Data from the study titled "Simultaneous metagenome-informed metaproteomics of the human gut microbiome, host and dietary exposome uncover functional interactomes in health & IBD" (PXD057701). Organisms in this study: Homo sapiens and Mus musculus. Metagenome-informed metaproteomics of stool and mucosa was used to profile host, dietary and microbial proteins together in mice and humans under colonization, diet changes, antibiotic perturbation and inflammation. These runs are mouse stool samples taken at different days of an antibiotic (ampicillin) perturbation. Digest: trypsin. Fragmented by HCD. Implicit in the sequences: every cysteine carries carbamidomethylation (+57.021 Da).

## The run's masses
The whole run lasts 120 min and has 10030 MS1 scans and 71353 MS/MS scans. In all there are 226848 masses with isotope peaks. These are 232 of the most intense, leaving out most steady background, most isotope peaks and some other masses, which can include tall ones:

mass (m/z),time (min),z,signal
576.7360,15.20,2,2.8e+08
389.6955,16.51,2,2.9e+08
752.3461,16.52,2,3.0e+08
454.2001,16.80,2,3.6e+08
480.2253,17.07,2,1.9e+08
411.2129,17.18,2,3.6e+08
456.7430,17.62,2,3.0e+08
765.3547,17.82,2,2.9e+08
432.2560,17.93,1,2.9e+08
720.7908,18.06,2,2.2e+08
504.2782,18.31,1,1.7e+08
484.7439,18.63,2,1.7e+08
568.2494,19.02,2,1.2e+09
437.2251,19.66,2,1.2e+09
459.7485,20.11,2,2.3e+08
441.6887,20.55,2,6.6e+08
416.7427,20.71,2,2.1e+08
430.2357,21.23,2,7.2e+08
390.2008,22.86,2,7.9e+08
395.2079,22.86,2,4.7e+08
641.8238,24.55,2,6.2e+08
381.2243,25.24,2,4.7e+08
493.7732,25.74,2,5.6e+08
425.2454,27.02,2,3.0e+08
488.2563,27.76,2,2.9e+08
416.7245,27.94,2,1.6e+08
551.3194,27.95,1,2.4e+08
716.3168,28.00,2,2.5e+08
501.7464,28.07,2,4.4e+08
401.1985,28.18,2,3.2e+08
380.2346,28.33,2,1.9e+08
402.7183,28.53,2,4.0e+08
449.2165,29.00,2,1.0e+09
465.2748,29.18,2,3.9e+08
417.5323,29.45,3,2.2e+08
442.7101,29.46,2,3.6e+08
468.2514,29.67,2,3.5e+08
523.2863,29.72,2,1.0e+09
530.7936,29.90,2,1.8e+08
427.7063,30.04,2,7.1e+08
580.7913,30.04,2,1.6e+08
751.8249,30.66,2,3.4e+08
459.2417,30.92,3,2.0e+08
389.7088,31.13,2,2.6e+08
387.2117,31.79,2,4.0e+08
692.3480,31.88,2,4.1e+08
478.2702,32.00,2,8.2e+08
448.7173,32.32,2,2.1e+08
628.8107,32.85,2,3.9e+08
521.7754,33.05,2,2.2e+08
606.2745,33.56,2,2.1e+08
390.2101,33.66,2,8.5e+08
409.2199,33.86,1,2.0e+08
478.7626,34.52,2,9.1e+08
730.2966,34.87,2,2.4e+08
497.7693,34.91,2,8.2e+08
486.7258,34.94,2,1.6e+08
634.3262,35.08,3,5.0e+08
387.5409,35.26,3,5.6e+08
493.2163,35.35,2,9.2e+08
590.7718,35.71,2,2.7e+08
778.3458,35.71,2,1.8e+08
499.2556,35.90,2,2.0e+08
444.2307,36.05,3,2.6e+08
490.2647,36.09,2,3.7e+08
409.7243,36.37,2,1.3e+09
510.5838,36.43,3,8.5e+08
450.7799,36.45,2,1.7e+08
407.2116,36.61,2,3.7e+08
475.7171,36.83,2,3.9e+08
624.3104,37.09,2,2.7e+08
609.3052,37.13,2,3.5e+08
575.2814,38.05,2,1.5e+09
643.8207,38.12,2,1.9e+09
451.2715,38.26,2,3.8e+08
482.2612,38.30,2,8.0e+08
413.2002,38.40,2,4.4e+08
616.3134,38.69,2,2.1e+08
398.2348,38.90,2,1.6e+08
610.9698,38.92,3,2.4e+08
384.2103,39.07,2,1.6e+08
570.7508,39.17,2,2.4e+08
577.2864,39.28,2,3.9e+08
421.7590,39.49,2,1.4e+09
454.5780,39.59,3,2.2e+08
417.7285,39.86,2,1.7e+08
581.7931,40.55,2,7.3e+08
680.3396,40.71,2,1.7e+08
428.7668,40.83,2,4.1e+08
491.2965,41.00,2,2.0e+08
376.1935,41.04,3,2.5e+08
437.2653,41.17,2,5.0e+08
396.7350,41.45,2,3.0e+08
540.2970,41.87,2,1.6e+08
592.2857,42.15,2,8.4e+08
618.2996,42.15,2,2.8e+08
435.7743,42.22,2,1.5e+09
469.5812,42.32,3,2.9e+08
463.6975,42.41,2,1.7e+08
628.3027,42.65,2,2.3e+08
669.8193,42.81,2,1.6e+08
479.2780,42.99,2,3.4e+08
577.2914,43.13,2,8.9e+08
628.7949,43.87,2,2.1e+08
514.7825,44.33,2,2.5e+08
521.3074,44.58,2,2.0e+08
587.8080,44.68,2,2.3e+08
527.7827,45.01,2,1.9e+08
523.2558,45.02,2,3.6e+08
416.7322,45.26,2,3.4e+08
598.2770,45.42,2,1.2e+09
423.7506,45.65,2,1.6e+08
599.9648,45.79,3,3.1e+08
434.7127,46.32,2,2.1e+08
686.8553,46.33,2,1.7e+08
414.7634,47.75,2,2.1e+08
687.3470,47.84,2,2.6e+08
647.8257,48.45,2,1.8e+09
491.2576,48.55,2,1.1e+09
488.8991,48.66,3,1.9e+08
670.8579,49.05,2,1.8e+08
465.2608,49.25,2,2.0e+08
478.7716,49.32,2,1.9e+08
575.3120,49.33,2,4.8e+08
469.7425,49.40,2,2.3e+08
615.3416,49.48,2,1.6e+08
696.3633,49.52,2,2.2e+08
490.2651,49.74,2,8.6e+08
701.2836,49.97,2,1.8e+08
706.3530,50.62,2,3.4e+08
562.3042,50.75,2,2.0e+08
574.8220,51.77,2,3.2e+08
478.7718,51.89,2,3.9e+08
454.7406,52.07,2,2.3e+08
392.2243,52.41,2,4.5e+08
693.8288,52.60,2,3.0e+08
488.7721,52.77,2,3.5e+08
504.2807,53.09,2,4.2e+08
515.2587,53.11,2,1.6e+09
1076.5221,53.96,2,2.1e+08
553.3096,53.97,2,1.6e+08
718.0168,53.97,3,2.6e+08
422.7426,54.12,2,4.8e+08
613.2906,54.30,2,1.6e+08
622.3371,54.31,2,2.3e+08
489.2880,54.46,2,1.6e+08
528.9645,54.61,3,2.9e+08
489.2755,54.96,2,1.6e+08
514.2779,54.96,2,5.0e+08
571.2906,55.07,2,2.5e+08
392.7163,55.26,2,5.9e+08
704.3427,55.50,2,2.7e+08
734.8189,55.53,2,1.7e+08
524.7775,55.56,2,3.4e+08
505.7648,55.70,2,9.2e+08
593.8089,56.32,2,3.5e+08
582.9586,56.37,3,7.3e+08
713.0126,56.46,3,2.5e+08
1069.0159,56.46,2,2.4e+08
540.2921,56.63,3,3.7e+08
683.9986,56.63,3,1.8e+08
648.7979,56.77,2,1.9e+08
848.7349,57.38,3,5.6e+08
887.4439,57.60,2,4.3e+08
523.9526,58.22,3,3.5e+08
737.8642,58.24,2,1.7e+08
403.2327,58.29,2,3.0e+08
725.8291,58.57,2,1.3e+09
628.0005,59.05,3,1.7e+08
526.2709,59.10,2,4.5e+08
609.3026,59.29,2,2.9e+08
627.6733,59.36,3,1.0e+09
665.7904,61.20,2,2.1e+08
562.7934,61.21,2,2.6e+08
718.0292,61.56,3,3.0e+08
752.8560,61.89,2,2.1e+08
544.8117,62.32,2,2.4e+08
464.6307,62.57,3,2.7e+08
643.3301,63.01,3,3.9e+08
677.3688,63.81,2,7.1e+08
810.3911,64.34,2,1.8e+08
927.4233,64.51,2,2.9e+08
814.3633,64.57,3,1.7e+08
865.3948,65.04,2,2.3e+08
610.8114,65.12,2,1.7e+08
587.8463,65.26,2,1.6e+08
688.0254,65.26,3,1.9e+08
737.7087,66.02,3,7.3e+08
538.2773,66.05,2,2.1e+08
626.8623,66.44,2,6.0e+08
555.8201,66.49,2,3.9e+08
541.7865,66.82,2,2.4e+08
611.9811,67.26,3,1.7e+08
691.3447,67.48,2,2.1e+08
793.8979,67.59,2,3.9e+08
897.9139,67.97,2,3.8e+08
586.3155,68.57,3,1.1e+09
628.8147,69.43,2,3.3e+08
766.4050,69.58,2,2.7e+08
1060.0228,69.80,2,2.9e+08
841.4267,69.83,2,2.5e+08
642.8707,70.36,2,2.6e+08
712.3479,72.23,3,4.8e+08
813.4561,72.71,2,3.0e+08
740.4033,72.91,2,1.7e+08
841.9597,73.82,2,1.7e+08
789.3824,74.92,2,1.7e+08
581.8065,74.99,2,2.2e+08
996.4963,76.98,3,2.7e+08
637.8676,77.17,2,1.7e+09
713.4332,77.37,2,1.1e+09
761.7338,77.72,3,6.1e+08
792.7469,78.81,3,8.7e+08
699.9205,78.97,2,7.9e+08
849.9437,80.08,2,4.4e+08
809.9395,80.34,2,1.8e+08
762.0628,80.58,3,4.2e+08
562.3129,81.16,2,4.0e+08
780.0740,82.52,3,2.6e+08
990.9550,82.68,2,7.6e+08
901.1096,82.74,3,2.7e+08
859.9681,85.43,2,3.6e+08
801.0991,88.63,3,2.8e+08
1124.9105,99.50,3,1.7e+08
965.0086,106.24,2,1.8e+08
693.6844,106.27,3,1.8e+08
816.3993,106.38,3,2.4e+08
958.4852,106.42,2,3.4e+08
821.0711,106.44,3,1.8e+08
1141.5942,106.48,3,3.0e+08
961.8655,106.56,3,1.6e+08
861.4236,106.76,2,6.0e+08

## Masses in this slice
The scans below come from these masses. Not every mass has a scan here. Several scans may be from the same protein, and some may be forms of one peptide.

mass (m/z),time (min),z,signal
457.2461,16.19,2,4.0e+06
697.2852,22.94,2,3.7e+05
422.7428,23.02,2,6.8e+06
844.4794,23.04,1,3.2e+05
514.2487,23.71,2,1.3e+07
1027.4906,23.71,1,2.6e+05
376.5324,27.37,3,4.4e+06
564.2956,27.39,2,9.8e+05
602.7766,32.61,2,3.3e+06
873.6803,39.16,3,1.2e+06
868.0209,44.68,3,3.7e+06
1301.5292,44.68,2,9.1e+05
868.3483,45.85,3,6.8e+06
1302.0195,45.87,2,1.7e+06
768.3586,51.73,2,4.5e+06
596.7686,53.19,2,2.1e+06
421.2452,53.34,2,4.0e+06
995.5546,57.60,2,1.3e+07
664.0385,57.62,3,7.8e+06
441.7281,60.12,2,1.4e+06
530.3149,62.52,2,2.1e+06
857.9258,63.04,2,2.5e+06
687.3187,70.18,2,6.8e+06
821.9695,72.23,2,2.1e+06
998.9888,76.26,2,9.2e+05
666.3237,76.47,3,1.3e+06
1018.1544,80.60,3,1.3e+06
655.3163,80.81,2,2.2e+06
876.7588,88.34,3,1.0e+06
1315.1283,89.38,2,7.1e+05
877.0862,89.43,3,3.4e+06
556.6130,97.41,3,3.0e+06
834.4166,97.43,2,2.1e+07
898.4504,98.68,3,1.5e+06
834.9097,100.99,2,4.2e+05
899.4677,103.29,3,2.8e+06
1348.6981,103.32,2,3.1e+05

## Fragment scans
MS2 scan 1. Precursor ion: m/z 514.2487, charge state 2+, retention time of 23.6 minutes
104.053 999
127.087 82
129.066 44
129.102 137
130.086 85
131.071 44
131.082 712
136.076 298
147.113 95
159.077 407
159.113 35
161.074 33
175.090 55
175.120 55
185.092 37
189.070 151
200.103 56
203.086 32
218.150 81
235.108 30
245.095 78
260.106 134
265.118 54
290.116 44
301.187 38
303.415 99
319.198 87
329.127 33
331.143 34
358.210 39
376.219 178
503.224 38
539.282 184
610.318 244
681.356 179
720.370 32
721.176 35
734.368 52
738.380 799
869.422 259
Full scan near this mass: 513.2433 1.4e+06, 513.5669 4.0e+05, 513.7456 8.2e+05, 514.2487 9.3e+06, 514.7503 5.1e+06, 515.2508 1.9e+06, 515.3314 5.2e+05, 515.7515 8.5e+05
Assignment: SAMGAAYGTAK
Chance of being right: 99%
Peak annotations: {"104.05": "Imm-M", "129.07": "int(GA)", "129.10": "y1-H2O", "130.09": "y1-NH3", "131.08": "a2", "136.08": "Imm-Y", "147.11": "y1", "159.08": "b2", "161.07": "int(MG-CO)", "175.09": "int(AM-CO)", "189.07": "int(MG)", "200.10": "int(GAA)", "203.09": "int(AM)", "218.15": "y2", "235.11": "int(AY)", "260.11": "int(AMG)", "290.12": "b3", "301.19": "y3-H2O", "319.20": "y3", "329.13": "b4-H2O", "331.14": "int(AMGA)", "358.21": "y4-H2O", "376.22": "y4", "539.28": "y5", "610.32": "y6", "681.36": "y7", "720.37": "y8-H2O", "738.38": "y8", "869.42": "y9"}

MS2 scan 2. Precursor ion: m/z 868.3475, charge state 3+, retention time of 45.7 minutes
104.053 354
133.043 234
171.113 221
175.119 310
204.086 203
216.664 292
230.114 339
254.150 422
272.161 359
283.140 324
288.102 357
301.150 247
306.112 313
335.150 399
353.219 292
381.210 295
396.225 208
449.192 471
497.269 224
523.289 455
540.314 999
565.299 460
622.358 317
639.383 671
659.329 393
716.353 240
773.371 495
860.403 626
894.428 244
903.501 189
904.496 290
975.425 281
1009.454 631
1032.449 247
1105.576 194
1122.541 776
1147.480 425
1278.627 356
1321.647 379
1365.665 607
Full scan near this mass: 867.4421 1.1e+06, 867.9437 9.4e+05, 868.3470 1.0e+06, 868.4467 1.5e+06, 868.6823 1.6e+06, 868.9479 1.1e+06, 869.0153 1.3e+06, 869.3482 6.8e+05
Assignment: SSMVCAGGDGVTSSCN(+0.98)GDSGGPLNCR
Chance of being right: 90%
Peak annotations: {"104.05": "Imm-M", "133.04": "Imm-C(cam)", "175.12": "y1", "288.10": "b3-H2O", "306.11": "b3", "335.15": "y2", "449.19": "y3", "659.33": "y5", "716.35": "y6", "773.37": "y7", "860.40": "y8", "975.43": "y9", "1032.45": "y10", "1147.48": "y11"}

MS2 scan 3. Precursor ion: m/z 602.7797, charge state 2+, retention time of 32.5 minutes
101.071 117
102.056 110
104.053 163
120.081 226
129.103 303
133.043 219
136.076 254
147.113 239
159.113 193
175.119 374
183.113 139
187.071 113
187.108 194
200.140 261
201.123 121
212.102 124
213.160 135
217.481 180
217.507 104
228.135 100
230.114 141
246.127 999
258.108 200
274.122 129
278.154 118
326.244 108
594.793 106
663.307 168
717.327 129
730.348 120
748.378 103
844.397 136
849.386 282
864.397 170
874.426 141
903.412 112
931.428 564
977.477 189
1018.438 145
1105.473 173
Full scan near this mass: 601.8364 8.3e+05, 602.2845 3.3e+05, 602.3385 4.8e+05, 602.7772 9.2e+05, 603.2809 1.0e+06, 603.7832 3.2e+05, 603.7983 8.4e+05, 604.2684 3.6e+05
Assignment: CLSNYQTYR
Chance of being right: 90%
Peak annotations: {"101.07": "Imm-Q", "133.04": "a1", "136.08": "Imm-Y", "175.12": "y1", "246.13": "a2", "274.12": "b2", "730.35": "y5", "844.40": "y6", "931.43": "y7"}

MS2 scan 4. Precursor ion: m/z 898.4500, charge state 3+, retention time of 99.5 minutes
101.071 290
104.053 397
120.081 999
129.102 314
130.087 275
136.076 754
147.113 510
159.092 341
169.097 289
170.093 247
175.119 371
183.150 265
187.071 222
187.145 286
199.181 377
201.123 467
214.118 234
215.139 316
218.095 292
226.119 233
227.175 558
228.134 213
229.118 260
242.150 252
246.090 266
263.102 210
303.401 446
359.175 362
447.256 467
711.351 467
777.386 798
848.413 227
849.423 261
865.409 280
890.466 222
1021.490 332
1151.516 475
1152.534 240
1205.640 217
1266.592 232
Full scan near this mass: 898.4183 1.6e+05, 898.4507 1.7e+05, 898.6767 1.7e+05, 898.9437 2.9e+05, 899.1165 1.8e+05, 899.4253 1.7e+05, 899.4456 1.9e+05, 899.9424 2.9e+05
Assignment: no reliable match

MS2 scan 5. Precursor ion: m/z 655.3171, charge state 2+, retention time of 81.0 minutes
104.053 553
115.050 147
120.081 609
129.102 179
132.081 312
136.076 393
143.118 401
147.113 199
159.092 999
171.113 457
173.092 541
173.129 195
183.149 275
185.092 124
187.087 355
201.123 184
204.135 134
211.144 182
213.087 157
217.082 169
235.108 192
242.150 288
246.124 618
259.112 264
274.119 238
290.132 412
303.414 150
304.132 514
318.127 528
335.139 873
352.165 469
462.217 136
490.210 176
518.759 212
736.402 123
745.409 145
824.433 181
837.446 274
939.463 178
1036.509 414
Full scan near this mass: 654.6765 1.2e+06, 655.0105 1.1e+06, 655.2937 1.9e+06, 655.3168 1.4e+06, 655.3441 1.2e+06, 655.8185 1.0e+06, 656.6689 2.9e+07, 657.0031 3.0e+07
Assignment: SWPDSGSFWLK
Chance of being right: 90%
Peak annotations: {"120.08": "Imm-F", "129.10": "y1-H2O", "147.11": "y1", "159.09": "Imm-W", "246.12": "a2", "274.12": "b2", "518.76": "y9++", "824.43": "y7", "939.46": "y8", "1036.51": "y9"}

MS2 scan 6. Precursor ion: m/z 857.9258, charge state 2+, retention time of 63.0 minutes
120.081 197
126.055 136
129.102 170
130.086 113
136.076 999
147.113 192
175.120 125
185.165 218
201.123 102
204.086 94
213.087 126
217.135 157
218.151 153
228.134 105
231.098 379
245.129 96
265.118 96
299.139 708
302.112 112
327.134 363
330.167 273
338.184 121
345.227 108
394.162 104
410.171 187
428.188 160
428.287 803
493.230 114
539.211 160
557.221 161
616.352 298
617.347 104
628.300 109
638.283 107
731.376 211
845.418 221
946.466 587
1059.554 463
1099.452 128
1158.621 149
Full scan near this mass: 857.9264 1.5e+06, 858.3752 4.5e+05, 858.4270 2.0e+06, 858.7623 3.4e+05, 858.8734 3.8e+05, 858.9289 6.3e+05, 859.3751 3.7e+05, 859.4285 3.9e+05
Assignment: YYTEVITNN(+0.98)GMPLAK
Chance of being right: 98%
Peak annotations: {"129.10": "y1-H2O", "130.09": "y1-NH3", "136.08": "Imm-Y", "147.11": "y1", "201.12": "y2-NH3", "213.09": "int(TE-H2O)", "218.15": "y2", "231.10": "int(TE)", "265.12": "int(YT)", "299.14": "a2", "327.13": "b2", "330.17": "int(TEV)", "394.16": "int(YTE)", "410.17": "b3-H2O", "428.29": "y4", "493.23": "int(YTEV)", "539.21": "b4-H2O", "557.22": "b4", "616.35": "y6", "638.28": "b5-H2O", "731.38": "y7", "845.42": "y8", "946.47": "y9", "1059.55": "y10", "1158.62": "y11"}

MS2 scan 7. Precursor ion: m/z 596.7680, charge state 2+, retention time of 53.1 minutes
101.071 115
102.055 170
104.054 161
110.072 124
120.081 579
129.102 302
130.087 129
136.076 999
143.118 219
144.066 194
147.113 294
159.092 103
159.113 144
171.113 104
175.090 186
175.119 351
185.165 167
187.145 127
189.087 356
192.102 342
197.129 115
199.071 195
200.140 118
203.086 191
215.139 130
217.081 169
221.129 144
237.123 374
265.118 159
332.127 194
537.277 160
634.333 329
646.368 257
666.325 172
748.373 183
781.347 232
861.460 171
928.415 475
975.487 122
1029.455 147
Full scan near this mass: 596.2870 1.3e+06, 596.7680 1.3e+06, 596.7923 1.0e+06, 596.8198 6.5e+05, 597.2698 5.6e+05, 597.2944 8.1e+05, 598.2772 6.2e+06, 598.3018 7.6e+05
Assignment: YTFDEFSQR
Chance of being right: 99%
Peak annotations: {"101.07": "Imm-Q", "102.06": "Imm-E", "120.08": "Imm-F", "136.08": "Imm-Y", "175.12": "y1", "237.12": "a2", "265.12": "b2", "537.28": "y4", "666.33": "y5", "781.35": "y6", "928.42": "y7", "1029.46": "y8"}

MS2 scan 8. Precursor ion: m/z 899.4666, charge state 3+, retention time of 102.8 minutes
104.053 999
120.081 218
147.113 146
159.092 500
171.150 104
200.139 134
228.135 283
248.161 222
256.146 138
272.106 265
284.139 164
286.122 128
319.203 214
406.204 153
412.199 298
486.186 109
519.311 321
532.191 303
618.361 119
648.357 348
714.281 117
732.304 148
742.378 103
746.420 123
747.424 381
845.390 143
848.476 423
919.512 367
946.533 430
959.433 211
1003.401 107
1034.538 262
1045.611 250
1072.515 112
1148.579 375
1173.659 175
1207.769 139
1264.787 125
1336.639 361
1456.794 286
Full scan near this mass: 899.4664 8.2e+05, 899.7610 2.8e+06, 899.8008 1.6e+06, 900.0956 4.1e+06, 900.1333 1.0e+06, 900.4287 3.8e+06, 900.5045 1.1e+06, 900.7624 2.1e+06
Assignment: VVGGQEATPNTWPWQVSLQVLSSGR
Chance of being right: 90%
Peak annotations: {"159.09": "Imm-W", "171.15": "a2", "406.20": "y4", "412.20": "int(PWQ)", "618.36": "y6", "742.38": "b8", "746.42": "y7", "946.53": "y9", "1045.61": "y10", "1173.66": "y11", "1456.79": "y13"}

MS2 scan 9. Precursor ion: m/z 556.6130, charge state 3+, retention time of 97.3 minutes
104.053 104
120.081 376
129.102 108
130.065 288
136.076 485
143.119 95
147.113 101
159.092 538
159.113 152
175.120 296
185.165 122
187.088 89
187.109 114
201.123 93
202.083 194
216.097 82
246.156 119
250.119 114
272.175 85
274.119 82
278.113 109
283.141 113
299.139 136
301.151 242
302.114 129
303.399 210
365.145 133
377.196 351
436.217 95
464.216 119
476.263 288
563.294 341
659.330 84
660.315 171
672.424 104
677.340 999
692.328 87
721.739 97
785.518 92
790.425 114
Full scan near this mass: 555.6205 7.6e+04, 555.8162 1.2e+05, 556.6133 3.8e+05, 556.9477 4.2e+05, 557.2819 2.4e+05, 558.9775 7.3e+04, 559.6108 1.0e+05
Assignment: VSNYIDWINSVMAR
Chance of being right: 99%
Peak annotations: {"104.05": "Imm-M", "136.08": "Imm-Y", "159.09": "Imm-W", "159.11": "a2", "175.12": "y1", "187.11": "b2", "202.08": "int(SN)", "246.16": "y2", "250.12": "int(NY-CO)", "274.12": "int(DW-CO)", "278.11": "int(NY)", "283.14": "b3-H2O", "301.15": "b3", "302.11": "int(DW)", "365.15": "int(SNY)", "377.20": "y3", "436.22": "a4", "464.22": "b4", "476.26": "y4", "563.29": "y5", "659.33": "y6-H2O", "660.32": "y6-NH3", "677.34": "y6", "692.33": "b6", "790.43": "y7"}

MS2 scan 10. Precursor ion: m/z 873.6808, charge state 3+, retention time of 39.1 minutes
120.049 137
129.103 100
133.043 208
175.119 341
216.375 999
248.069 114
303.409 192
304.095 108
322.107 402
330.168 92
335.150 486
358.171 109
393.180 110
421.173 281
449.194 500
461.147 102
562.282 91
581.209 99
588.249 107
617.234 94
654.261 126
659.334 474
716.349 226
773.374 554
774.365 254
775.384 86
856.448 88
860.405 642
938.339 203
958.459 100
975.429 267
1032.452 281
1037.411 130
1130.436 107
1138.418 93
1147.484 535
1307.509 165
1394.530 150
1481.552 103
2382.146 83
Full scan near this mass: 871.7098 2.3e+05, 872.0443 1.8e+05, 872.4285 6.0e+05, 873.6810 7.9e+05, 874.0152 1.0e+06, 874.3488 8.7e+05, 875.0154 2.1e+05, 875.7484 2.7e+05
Against scan 2, the neutral mass is about 16.00 Da heavier. Shared peaks include that scan's y3, y5, y6, y7, y8, y9, y10 and y11. Shifted by that mass: that scan's b3 to 322.11.
Assignment: SSM(+15.99)VCAGGDGVTSSCN(+0.98)GDSGGPLNCR
Chance of being right: 99%
Peak annotations: {"133.04": "Imm-C(cam)", "175.12": "y1", "248.07": "int(SC)", "304.10": "b3-H2O", "322.11": "b3", "330.17": "y5++", "335.15": "y2", "393.18": "a4", "421.17": "b4", "449.19": "y3", "562.28": "y4", "581.21": "b5", "588.25": "b6-CH4SO", "654.26": "y12++", "659.33": "y5", "716.35": "y6", "773.37": "y7", "860.41": "y8", "938.34": "b10", "975.43": "y9", "1032.45": "y10", "1037.41": "b11", "1130.44": "y11-NH3", "1147.48": "y11", "1307.51": "y12", "1394.53": "y13", "1481.55": "y14"}

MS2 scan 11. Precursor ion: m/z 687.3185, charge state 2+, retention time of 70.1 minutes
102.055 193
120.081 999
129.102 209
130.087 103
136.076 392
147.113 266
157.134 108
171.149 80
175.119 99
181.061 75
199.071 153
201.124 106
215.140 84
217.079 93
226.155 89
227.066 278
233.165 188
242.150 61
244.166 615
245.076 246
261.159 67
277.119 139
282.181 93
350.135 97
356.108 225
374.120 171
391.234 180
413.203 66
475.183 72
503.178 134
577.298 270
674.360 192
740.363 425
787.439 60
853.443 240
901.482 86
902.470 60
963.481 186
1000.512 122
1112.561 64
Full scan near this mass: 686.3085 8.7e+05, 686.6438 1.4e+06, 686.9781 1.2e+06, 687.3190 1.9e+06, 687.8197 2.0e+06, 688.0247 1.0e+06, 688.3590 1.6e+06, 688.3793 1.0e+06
Assignment: EDEFLYGEFPK
Chance of being right: 99%
Peak annotations: {"102.06": "a1", "120.08": "Imm-F", "129.10": "y1-H2O", "130.09": "y1-NH3", "136.08": "Imm-Y", "147.11": "y1", "226.16": "y2-H2O", "227.07": "b2-H2O", "233.17": "int(FL-CO)", "244.17": "y2", "245.08": "b2", "261.16": "int(FL)", "277.12": "int(EF)", "350.14": "int(YGE)", "356.11": "b3-H2O", "374.12": "b3", "391.23": "y3", "503.18": "b4-H2O", "577.30": "y5", "740.36": "y6", "853.44": "y7", "1000.51": "y8"}

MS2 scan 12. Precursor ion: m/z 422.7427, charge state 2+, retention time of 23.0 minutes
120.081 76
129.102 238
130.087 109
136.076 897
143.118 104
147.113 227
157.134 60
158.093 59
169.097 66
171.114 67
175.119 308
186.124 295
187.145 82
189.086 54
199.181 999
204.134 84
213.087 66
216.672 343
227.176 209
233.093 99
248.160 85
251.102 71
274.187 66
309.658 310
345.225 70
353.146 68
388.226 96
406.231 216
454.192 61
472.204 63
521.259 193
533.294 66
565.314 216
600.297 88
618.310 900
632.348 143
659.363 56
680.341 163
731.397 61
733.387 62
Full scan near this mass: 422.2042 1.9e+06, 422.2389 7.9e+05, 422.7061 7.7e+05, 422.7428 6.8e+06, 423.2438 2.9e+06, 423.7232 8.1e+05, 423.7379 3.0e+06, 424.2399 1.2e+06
Assignment: ILPDGTTK
Chance of being right: 99%
Peak annotations: {"129.10": "y1-H2O", "130.09": "y1-NH3", "147.11": "y1", "199.18": "a2", "213.09": "int(PD)", "227.18": "b2", "248.16": "y2", "309.66": "y6++", "406.23": "y4", "472.20": "int(PDGTT)", "521.26": "y5", "600.30": "y6-H2O", "618.31": "y6", "731.40": "y7"}

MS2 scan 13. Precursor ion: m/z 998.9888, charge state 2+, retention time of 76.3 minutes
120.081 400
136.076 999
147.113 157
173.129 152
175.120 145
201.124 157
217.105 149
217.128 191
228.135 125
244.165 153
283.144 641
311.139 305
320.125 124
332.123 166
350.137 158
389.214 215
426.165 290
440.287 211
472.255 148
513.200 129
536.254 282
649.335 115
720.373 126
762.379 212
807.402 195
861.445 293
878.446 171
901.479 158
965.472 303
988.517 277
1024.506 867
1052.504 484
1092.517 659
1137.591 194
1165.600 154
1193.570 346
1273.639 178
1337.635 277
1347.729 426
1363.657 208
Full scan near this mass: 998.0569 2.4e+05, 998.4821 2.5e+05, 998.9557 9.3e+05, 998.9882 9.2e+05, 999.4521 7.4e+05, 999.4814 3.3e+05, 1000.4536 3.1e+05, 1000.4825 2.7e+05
Assignment: EEYNNPLIYVTENGVSR
Chance of being right: 90%
Peak annotations: {"136.08": "Imm-Y", "175.12": "y1", "762.38": "y7", "861.45": "y8", "1024.51": "y9", "1137.59": "y10", "1347.73": "y12"}
Looks chimeric with: YFDSFGDLSSASAIM(+15.99)GNAK/2 at m/z 998.96, with y1 147.11, b2 311.14, y4 389.21, b3 426.17, b4 513.20, y5 536.25, y6 649.34, y7 720.37, y8 807.40, y9 878.45, y10 965.47, y11 1052.50, y14 1337.64

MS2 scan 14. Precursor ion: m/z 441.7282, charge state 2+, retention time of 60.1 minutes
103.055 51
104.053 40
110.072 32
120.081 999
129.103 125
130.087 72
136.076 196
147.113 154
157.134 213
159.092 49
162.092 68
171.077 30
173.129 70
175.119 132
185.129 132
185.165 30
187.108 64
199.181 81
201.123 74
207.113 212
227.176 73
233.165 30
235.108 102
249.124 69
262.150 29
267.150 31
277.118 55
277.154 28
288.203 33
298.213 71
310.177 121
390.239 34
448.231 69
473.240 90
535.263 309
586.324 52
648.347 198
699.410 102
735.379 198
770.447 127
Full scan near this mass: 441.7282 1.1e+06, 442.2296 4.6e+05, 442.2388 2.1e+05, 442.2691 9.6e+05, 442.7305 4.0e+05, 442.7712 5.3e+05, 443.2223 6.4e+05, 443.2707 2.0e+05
Assignment: FSISWSR
Chance of being right: 95%
Peak annotations: {"120.08": "Imm-F", "159.09": "Imm-W", "173.13": "int(SI-CO)", "175.12": "y1", "201.12": "int(SI)", "207.11": "a2", "235.11": "b2", "262.15": "y2", "448.23": "y3", "535.26": "y4", "648.35": "y5", "735.38": "y6"}

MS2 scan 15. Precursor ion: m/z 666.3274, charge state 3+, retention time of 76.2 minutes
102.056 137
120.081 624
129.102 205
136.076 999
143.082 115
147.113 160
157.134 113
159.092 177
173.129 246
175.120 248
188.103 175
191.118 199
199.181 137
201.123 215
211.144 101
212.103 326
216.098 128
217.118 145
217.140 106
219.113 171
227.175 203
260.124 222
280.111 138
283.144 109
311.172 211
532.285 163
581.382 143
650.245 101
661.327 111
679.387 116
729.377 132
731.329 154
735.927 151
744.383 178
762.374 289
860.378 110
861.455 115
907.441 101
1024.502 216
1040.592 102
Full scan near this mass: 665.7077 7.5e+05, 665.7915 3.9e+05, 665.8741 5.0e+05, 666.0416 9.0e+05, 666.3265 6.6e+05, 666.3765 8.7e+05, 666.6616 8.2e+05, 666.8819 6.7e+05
Same neutral mass as scan 13, at another charge and at about the same time. Shared peaks include scan 13's y1, y7, y8 and y9.
Assignment: EEYNNPLIYVTENGVSR
Chance of being right: 99%
Peak annotations: {"102.06": "a1", "136.08": "Imm-Y", "175.12": "y1", "532.29": "y5", "650.25": "b5", "661.33": "y6", "762.37": "y7", "860.38": "b7", "861.46": "y8", "1024.50": "y9"}

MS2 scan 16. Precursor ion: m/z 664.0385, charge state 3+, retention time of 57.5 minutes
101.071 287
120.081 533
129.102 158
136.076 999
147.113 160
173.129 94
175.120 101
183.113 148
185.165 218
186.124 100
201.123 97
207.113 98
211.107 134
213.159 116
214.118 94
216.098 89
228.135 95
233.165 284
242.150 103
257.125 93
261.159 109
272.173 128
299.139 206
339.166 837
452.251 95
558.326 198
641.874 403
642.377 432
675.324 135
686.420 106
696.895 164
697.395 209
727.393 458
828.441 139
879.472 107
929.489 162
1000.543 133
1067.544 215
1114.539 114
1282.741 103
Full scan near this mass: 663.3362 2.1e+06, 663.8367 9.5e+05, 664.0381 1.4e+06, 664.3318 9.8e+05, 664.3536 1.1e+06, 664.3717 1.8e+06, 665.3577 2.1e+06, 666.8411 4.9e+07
Assignment: (-17.03)-QVQLQQPGTELVKPGASVK
Chance of being right: 90%
Peak annotations: {"101.07": "Imm-Q", "129.10": "y1-H2O", "147.11": "y1", "183.11": "a2", "211.11": "b2", "216.10": "int(GAS)", "339.17": "b3", "452.25": "b4", "558.33": "y6", "641.87": "y13++", "642.38": "y13++ 13C", "686.42": "y7", "696.90": "y14-H2O++", "697.40": "y14-NH3++", "1282.74": "y13"}

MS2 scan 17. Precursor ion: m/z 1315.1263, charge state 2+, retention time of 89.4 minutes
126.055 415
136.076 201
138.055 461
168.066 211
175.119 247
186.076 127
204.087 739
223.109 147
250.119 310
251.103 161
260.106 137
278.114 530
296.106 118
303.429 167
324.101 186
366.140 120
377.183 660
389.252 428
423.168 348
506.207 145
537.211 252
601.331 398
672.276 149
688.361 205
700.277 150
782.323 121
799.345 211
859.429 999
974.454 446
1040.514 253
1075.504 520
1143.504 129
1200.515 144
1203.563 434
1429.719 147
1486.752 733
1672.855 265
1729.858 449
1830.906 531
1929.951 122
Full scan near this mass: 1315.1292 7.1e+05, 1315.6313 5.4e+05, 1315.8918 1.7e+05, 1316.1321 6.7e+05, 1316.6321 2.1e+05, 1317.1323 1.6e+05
Assignment: NYVCYVTGWGLLQTN(+0.98)GNSPDTLR
Chance of being right: 99%
Peak annotations: {"136.08": "Imm-Y", "175.12": "y1", "250.12": "a2", "260.11": "b2-H2O", "278.11": "b2", "296.11": "int(CY-CO)", "324.10": "int(CY)", "377.18": "b3", "389.25": "y3", "423.17": "int(YVC)", "537.21": "b4", "601.33": "y5", "688.36": "y6", "700.28": "b5", "782.32": "b6-NH3", "799.35": "b6", "859.43": "y8", "974.45": "y9", "1075.50": "y10", "1143.50": "b9", "1200.52": "b10", "1203.56": "y11", "1429.72": "y13", "1486.75": "y14", "1729.86": "y16", "1830.91": "y17"}

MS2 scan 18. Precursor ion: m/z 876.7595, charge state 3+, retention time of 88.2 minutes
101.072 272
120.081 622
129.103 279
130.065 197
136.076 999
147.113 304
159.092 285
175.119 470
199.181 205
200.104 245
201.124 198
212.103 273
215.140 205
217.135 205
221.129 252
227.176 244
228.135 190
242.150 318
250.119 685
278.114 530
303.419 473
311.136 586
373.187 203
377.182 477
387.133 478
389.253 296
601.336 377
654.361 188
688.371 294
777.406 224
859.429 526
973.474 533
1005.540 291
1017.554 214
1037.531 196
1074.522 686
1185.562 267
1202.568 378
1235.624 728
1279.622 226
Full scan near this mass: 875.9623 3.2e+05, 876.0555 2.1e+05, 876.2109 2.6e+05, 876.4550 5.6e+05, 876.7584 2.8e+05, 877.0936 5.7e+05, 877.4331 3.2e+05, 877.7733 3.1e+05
Compared with scan 17, the neutral mass is about 0.98 Da lighter. Shared peaks include that scan's b2, b3, y1, y3, y5, y6 and y8. Shifted by that mass: that scan's y9 to 973.47, y10 to 1074.52, y11 to 1202.57.
Assignment: NYVCYVTGWGLLQTNGNSPDTLR
Chance of being right: 90%
Peak annotations: {"101.07": "Imm-Q", "136.08": "Imm-Y", "159.09": "Imm-W", "175.12": "y1", "199.18": "int(LL-CO)", "201.12": "int(VT)", "215.14": "int(TL)", "227.18": "int(LL)", "242.15": "int(LQ)", "250.12": "a2", "278.11": "b2", "377.18": "b3", "389.25": "y3", "601.34": "y5", "688.37": "y6", "859.43": "y8", "973.47": "y9", "1037.53": "y19-H2O++", "1074.52": "y10", "1185.56": "y11-NH3", "1202.57": "y11"}

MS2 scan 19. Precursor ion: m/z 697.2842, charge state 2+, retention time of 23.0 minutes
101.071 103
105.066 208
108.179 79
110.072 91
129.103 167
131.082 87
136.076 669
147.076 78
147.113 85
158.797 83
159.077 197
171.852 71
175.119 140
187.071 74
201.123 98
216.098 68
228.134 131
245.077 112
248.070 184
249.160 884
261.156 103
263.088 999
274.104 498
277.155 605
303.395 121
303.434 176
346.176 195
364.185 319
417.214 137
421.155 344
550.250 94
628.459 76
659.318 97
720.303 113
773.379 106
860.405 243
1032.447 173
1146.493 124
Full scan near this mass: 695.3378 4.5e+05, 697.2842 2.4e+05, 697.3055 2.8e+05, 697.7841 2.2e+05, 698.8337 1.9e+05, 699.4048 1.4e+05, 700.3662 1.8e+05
Relative to scan 2, the neutral mass is about 1209.47 Da lighter. Shared peaks include that scan's y1, y5, y7, y8 and y10.
Assignment: SCNGDSGGPLNCR
Chance of being right: 90%
Peak annotations: {"175.12": "y1", "248.07": "b2", "659.32": "y5", "773.38": "y7", "860.41": "y8", "1032.45": "y10", "1146.49": "y11"}

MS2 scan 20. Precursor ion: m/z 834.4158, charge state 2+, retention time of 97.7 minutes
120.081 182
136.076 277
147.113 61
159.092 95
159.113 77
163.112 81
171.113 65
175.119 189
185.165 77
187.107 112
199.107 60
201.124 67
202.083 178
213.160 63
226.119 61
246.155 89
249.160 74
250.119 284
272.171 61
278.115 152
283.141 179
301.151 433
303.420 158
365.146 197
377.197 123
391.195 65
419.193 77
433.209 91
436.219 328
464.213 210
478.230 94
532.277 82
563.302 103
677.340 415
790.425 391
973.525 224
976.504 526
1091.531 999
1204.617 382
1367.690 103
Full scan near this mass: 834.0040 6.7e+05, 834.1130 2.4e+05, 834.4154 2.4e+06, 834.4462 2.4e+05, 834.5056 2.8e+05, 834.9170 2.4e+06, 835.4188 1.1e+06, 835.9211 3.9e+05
Same neutral mass as scan 9, in a different charge state and at about the same time. Recurring here: that scan's b3, b4, y1, y2, y3, y5, y6 and y7.
Assignment: VSNYIDWINSVMAR
Chance of being right: 99%
Peak annotations: {"136.08": "Imm-Y", "159.09": "Imm-W", "159.11": "a2", "175.12": "y1", "187.11": "b2", "202.08": "int(SN)", "246.16": "y2", "250.12": "int(NY-CO)", "278.12": "int(NY)", "283.14": "b3-H2O", "301.15": "b3", "365.15": "int(SNY)", "377.20": "y3", "391.20": "int(NYI)", "436.22": "a4", "464.21": "b4", "478.23": "int(SNYI)", "563.30": "y5", "677.34": "y6", "790.43": "y7", "976.50": "y8", "1091.53": "y9", "1204.62": "y10", "1367.69": "y11"}

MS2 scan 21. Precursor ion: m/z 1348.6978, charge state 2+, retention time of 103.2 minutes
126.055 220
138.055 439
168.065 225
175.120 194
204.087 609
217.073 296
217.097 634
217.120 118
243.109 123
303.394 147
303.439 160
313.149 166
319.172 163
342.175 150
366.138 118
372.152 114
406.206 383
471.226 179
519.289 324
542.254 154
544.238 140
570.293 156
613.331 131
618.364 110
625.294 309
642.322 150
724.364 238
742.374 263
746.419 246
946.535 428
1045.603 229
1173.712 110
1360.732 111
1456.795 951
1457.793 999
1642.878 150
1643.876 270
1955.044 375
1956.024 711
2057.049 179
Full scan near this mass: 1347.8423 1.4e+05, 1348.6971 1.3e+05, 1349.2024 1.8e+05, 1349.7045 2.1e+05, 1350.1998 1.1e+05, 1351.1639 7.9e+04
Same neutral mass as scan 8, at another charge and at about the same time. The peaks in common include scan 8's b8, y4, y6, y7, y9, y10 and y13.
Assignment: VVGGQEATPNTWPWQVSLQVLSSGR
Chance of being right: 99%
Peak annotations: {"175.12": "y1", "243.11": "int(GGQ)", "313.15": "int(TPN)", "319.17": "y3", "372.15": "int(GGQE)", "406.21": "y4", "519.29": "y5", "570.29": "b6", "618.36": "y6", "724.36": "b8-H2O", "742.37": "b8", "746.42": "y7", "946.54": "y9", "1045.60": "y10", "1456.80": "y13", "1457.79": "y13 13C", "1642.88": "y14", "1643.88": "y14 13C"}

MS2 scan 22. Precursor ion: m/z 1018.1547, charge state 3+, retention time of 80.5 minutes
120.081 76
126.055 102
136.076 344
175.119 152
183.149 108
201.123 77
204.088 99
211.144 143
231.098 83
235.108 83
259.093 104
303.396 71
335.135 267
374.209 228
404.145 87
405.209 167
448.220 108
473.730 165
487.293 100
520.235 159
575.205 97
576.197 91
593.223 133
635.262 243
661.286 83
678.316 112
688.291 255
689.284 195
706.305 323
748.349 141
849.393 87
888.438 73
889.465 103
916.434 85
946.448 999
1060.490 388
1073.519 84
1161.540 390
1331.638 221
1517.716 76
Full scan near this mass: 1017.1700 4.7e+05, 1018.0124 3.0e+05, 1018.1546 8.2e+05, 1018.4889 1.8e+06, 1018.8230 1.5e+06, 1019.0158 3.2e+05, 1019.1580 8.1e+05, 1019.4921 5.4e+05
Assignment: EEYGNIPIYITENGQGLTNPTLDDTER
Chance of being right: 99%
Peak annotations: {"136.08": "Imm-Y", "175.12": "y1", "183.15": "int(IP-CO)", "211.14": "int(IP)", "231.10": "a2", "259.09": "b2", "335.14": "int(YGN)", "374.21": "int(PIY)", "404.15": "b3-H2O", "405.21": "y3", "448.22": "int(YGNI)", "473.73": "y8++", "487.29": "int(IPIY)", "520.24": "y4", "575.21": "b5-H2O", "576.20": "b5-NH3", "593.22": "b5", "635.26": "y5", "688.29": "b6-H2O", "689.28": "b6-NH3", "706.31": "b6", "748.35": "y6", "849.39": "y7", "916.43": "b8", "946.45": "y8", "1060.49": "y9", "1161.54": "y10", "1331.64": "y12"}

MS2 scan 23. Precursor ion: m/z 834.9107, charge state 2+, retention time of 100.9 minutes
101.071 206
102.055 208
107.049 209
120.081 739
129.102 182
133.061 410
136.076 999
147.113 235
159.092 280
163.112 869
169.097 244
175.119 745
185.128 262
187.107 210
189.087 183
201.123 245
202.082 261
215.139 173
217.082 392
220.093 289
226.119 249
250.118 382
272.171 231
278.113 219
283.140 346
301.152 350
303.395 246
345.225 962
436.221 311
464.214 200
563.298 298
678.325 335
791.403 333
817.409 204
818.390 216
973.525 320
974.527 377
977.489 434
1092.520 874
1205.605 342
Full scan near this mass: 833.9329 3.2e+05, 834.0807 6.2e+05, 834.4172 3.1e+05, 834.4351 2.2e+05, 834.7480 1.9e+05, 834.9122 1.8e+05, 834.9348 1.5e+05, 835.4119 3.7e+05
Compared with scan 9, this peptide measures about 0.99 Da heavier. The peaks in common include scan 9's b2, b3, b4, y1 and y5. Moved by the same mass: that scan's y6 to 678.33, y7 to 791.40.
Assignment: VSNYIDWIN(+0.98)SVMAR
Chance of being right: 99%
Peak annotations: {"136.08": "Imm-Y", "159.09": "Imm-W", "169.10": "b2-H2O", "175.12": "y1", "187.11": "b2", "202.08": "int(SN)", "250.12": "int(NY-CO)", "278.11": "int(NY)", "283.14": "b3-H2O", "301.15": "b3", "436.22": "a4", "464.21": "b4", "563.30": "y5", "678.33": "y6", "791.40": "y7", "977.49": "y8", "1092.52": "y9", "1205.61": "y10"}

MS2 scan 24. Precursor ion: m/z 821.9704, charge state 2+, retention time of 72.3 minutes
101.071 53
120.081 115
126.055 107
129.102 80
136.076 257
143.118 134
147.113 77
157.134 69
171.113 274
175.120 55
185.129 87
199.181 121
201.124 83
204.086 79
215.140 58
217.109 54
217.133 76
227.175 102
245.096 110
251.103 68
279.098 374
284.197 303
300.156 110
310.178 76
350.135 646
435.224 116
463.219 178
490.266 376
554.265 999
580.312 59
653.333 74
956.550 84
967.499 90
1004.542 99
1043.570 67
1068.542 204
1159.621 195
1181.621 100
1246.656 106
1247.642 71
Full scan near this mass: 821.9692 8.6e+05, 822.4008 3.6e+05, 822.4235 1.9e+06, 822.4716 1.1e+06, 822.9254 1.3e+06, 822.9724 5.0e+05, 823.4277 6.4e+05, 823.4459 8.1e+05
Assignment: AVLLSPILN(+203.08)ATEAK
Chance of being right: 30%
Close rivals: another sequence or form 70%
Peak annotations: {"129.10": "y1-H2O", "143.12": "a2", "147.11": "y1", "171.11": "b2", "201.12": "y2-NH3", "284.20": "b3", "580.31": "y9++", "1159.62": "y9", "1246.66": "y10"}

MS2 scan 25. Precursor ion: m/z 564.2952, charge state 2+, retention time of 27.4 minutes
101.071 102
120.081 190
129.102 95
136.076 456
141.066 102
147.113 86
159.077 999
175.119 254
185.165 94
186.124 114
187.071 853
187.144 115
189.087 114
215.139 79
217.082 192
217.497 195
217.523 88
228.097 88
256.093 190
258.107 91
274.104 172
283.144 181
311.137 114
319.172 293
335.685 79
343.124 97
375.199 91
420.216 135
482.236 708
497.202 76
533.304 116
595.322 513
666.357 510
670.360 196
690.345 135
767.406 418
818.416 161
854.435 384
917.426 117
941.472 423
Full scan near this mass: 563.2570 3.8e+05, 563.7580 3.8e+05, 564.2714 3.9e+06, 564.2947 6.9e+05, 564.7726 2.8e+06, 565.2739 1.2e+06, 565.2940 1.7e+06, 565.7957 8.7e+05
Assignment: SELQHLASSR
Chance of being right: 90%
Peak annotations: {"101.07": "Imm-Q", "175.12": "y1", "189.09": "a2", "217.08": "b2", "335.69": "y6++", "420.22": "y4", "533.30": "y5", "670.36": "y6"}
Looks chimeric with: DASSTAIYGSR/2 at m/z 564.27, with b2 187.07, b3 274.10, y3 319.17, y4 482.24, y5 595.32, y6 666.36, y7 767.41, y8 854.44, y9 941.47

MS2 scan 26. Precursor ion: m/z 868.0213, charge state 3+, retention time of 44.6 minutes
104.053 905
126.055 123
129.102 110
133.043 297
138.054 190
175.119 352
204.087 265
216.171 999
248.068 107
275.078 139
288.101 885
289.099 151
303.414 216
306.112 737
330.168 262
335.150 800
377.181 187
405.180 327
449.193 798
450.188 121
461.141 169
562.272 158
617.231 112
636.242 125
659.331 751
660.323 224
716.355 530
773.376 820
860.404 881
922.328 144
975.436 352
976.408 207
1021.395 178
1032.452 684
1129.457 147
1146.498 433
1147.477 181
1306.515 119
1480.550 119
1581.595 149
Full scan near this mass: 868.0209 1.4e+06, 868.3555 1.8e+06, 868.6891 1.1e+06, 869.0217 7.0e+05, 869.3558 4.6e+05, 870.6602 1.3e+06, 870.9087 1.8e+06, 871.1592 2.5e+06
Relative to scan 2, the neutral mass is about 0.98 Da lighter. Recurring here: that scan's y2, y3, y5, y6, y7, y8, y9 and y10. Moved by the same mass: scan 2's y11 to 1146.50.
Assignment: SSMVCAGGDGVTSSCNGDSGGPLNCR
Chance of being right: 99%
Peak annotations: {"104.05": "Imm-M", "133.04": "Imm-C(cam)", "175.12": "y1", "248.07": "int(SC)", "288.10": "b3-H2O", "289.10": "int(CAG)", "306.11": "b3", "330.17": "y5++", "335.15": "y2", "405.18": "b4", "449.19": "y3", "562.27": "y4", "636.24": "b6", "659.33": "y5", "716.36": "y6", "773.38": "y7", "860.40": "y8", "922.33": "b10", "975.44": "y9", "1021.40": "b11", "1032.45": "y10", "1129.46": "y11-NH3", "1146.50": "y11", "1306.52": "y12"}

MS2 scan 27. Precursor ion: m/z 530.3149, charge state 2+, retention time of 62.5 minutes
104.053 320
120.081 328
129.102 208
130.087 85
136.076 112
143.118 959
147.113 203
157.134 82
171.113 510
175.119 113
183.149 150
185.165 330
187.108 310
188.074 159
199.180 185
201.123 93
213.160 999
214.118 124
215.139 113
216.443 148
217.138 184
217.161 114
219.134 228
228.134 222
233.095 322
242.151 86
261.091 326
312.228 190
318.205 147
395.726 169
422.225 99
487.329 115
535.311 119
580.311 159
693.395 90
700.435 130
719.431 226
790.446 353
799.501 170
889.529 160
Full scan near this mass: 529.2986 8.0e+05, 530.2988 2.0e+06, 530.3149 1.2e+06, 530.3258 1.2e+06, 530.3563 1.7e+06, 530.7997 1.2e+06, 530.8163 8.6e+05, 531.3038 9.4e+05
Assignment: GIVPLAQSFK
Chance of being right: 95%
Peak annotations: {"120.08": "Imm-F", "129.10": "y1-H2O", "130.09": "y1-NH3", "143.12": "a2", "147.11": "y1", "171.11": "b2", "395.73": "y7++", "580.31": "y5", "693.40": "y6", "790.45": "y7"}

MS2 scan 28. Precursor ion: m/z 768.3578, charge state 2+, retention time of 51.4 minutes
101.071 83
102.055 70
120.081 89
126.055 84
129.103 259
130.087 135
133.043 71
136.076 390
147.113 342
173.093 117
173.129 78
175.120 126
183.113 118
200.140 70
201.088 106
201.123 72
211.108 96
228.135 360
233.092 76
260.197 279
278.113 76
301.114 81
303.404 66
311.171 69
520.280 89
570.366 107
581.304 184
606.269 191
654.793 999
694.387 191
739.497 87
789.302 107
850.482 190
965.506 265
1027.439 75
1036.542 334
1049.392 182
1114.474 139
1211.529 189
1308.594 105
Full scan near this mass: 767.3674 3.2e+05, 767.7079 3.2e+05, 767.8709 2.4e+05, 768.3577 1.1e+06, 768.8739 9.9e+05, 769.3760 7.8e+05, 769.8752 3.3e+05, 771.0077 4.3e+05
Assignment: LNPPSYDNDMELK
Chance of being right: 99%
Peak annotations: {"102.06": "Imm-E", "129.10": "y1-H2O", "130.09": "y1-NH3", "136.08": "Imm-Y", "147.11": "y1", "200.14": "a2", "211.11": "b2-NH3", "228.14": "b2", "260.20": "y2", "520.28": "y4", "606.27": "y10++", "654.79": "y11++", "1027.44": "y8", "1114.47": "y9", "1211.53": "y10"}

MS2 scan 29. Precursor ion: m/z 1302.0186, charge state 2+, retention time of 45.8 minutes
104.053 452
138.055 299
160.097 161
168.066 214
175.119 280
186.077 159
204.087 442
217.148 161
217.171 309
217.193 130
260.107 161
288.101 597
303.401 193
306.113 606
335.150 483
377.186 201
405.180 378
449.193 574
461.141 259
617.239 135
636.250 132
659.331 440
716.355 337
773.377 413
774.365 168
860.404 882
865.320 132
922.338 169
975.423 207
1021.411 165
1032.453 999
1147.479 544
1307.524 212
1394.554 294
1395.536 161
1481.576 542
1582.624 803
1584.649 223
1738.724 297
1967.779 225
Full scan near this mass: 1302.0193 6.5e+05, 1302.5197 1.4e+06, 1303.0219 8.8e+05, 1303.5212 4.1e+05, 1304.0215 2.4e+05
The same neutral mass as scan 2, at another charge and at about the same time. Recurring here: scan 2's y3, y5, y6, y7, y8, y9, y10 and y11.
Assignment: SSMVCAGGDGVTSSCN(+0.98)GDSGGPLNCR
Chance of being right: 99%
Peak annotations: {"104.05": "Imm-M", "175.12": "y1", "260.11": "int(VC)", "288.10": "b3-H2O", "306.11": "b3", "335.15": "y2", "377.19": "a4", "405.18": "b4", "449.19": "y3", "636.25": "b6", "659.33": "y5", "716.36": "y6", "773.38": "y7", "860.40": "y8", "865.32": "b9", "922.34": "b10", "975.42": "y9", "1021.41": "b11", "1032.45": "y10", "1147.48": "y11", "1307.52": "y12", "1394.55": "y13", "1481.58": "y14", "1582.62": "y15", "1738.72": "y17", "1967.78": "y20"}

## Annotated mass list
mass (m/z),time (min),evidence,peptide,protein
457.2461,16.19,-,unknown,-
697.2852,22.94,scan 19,SCNGDSGGPLNCR,Cela2a
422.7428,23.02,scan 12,ILPDGTTK,Lct
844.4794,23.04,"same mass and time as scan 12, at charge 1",ILPDGTTK,Lct
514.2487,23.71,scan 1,SAMGAAYGTAK,Atp6v0c
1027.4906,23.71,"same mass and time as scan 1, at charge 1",SAMGAAYGTAK,Atp6v0c
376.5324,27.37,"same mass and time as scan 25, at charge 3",SELQHLASSR,Lct
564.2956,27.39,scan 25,SELQHLASSR,Lct
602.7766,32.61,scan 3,CLSNYQTYR,Cela2a
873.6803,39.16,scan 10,SSM(+15.99)VCAGGDGVTSSCN(+0.98)GDSGGPLNCR,Cela2a
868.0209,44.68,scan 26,SSMVCAGGDGVTSSCNGDSGGPLNCR,Cela2a
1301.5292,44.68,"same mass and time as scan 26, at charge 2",SSMVCAGGDGVTSSCNGDSGGPLNCR,Cela2a
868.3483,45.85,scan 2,SSMVCAGGDGVTSSCN(+0.98)GDSGGPLNCR,Cela2a
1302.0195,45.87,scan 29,SSMVCAGGDGVTSSCN(+0.98)GDSGGPLNCR,Cela2a
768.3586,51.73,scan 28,LNPPSYDNDMELK,Lct
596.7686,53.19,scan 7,YTFDEFSQR,Myo7b
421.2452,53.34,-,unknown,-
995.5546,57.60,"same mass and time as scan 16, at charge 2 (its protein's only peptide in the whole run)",(-17.03)-QVQLQQPGTELVKPGASVK,Ighv1-53 (rests on one peptide)
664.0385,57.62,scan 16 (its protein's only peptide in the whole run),(-17.03)-QVQLQQPGTELVKPGASVK,Ighv1-53 (rests on one peptide)
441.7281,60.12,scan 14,FSISWSR,Lct (or a close relative)
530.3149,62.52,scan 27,GIVPLAQSFK,Akr1c13
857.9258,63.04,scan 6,YYTEVITNN(+0.98)GMPLAK,Lct
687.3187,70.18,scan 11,EDEFLYGEFPK,Lct
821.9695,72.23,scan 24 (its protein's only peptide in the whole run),AVLLSPILN(+203.08)ATEAK (only a guess),"Malrd1, if the peptide is right (rests on one peptide)"
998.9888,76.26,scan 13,EEYNNPLIYVTENGVSR,Lct
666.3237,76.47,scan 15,EEYNNPLIYVTENGVSR,Lct
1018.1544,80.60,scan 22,EEYGNIPIYITENGQGLTNPTLDDTER,Lct
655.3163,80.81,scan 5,SWPDSGSFWLK,Lct
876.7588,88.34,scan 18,NYVCYVTGWGLLQTNGNSPDTLR,Cela2a
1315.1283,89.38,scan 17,NYVCYVTGWGLLQTN(+0.98)GNSPDTLR,Cela2a
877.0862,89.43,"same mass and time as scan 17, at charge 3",NYVCYVTGWGLLQTN(+0.98)GNSPDTLR,Cela2a
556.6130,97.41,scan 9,VSNYIDWINSVMAR,Cela2a
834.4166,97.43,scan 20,VSNYIDWINSVMAR,Cela2a
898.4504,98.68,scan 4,unknown,-
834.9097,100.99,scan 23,VSNYIDWIN(+0.98)SVMAR,Cela2a
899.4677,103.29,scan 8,VVGGQEATPNTWPWQVSLQVLSSGR,Cela2a
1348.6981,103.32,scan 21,VVGGQEATPNTWPWQVSLQVLSSGR,Cela2a

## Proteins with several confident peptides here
- Scans 2, 3, 8, 9, 10, 17, 18, 19, 20, 21, 23, 26 and 29: 6 peptides of Chymotrypsin-like elastase family member 2A (Cela2a, P05208, Mus musculus). These scans cover residues 31-55, 76-84, 154-176, 200-225 and 257-270 of its 271 residues.
- Scans 5, 6, 11, 12, 13, 14, 15, 22, 25 and 28: 9 peptides of Lactase/phlorizin hydrolase (Lct, F8VPT3, Mus musculus). These scans cover residues 455-461, 1179-1188, 1224-1236, 1266-1292, 1358-1383, 1460-1467, 1717-1727 and 1742-1758 of its 1931 residues. 1 of the peptides could also come from a close relative.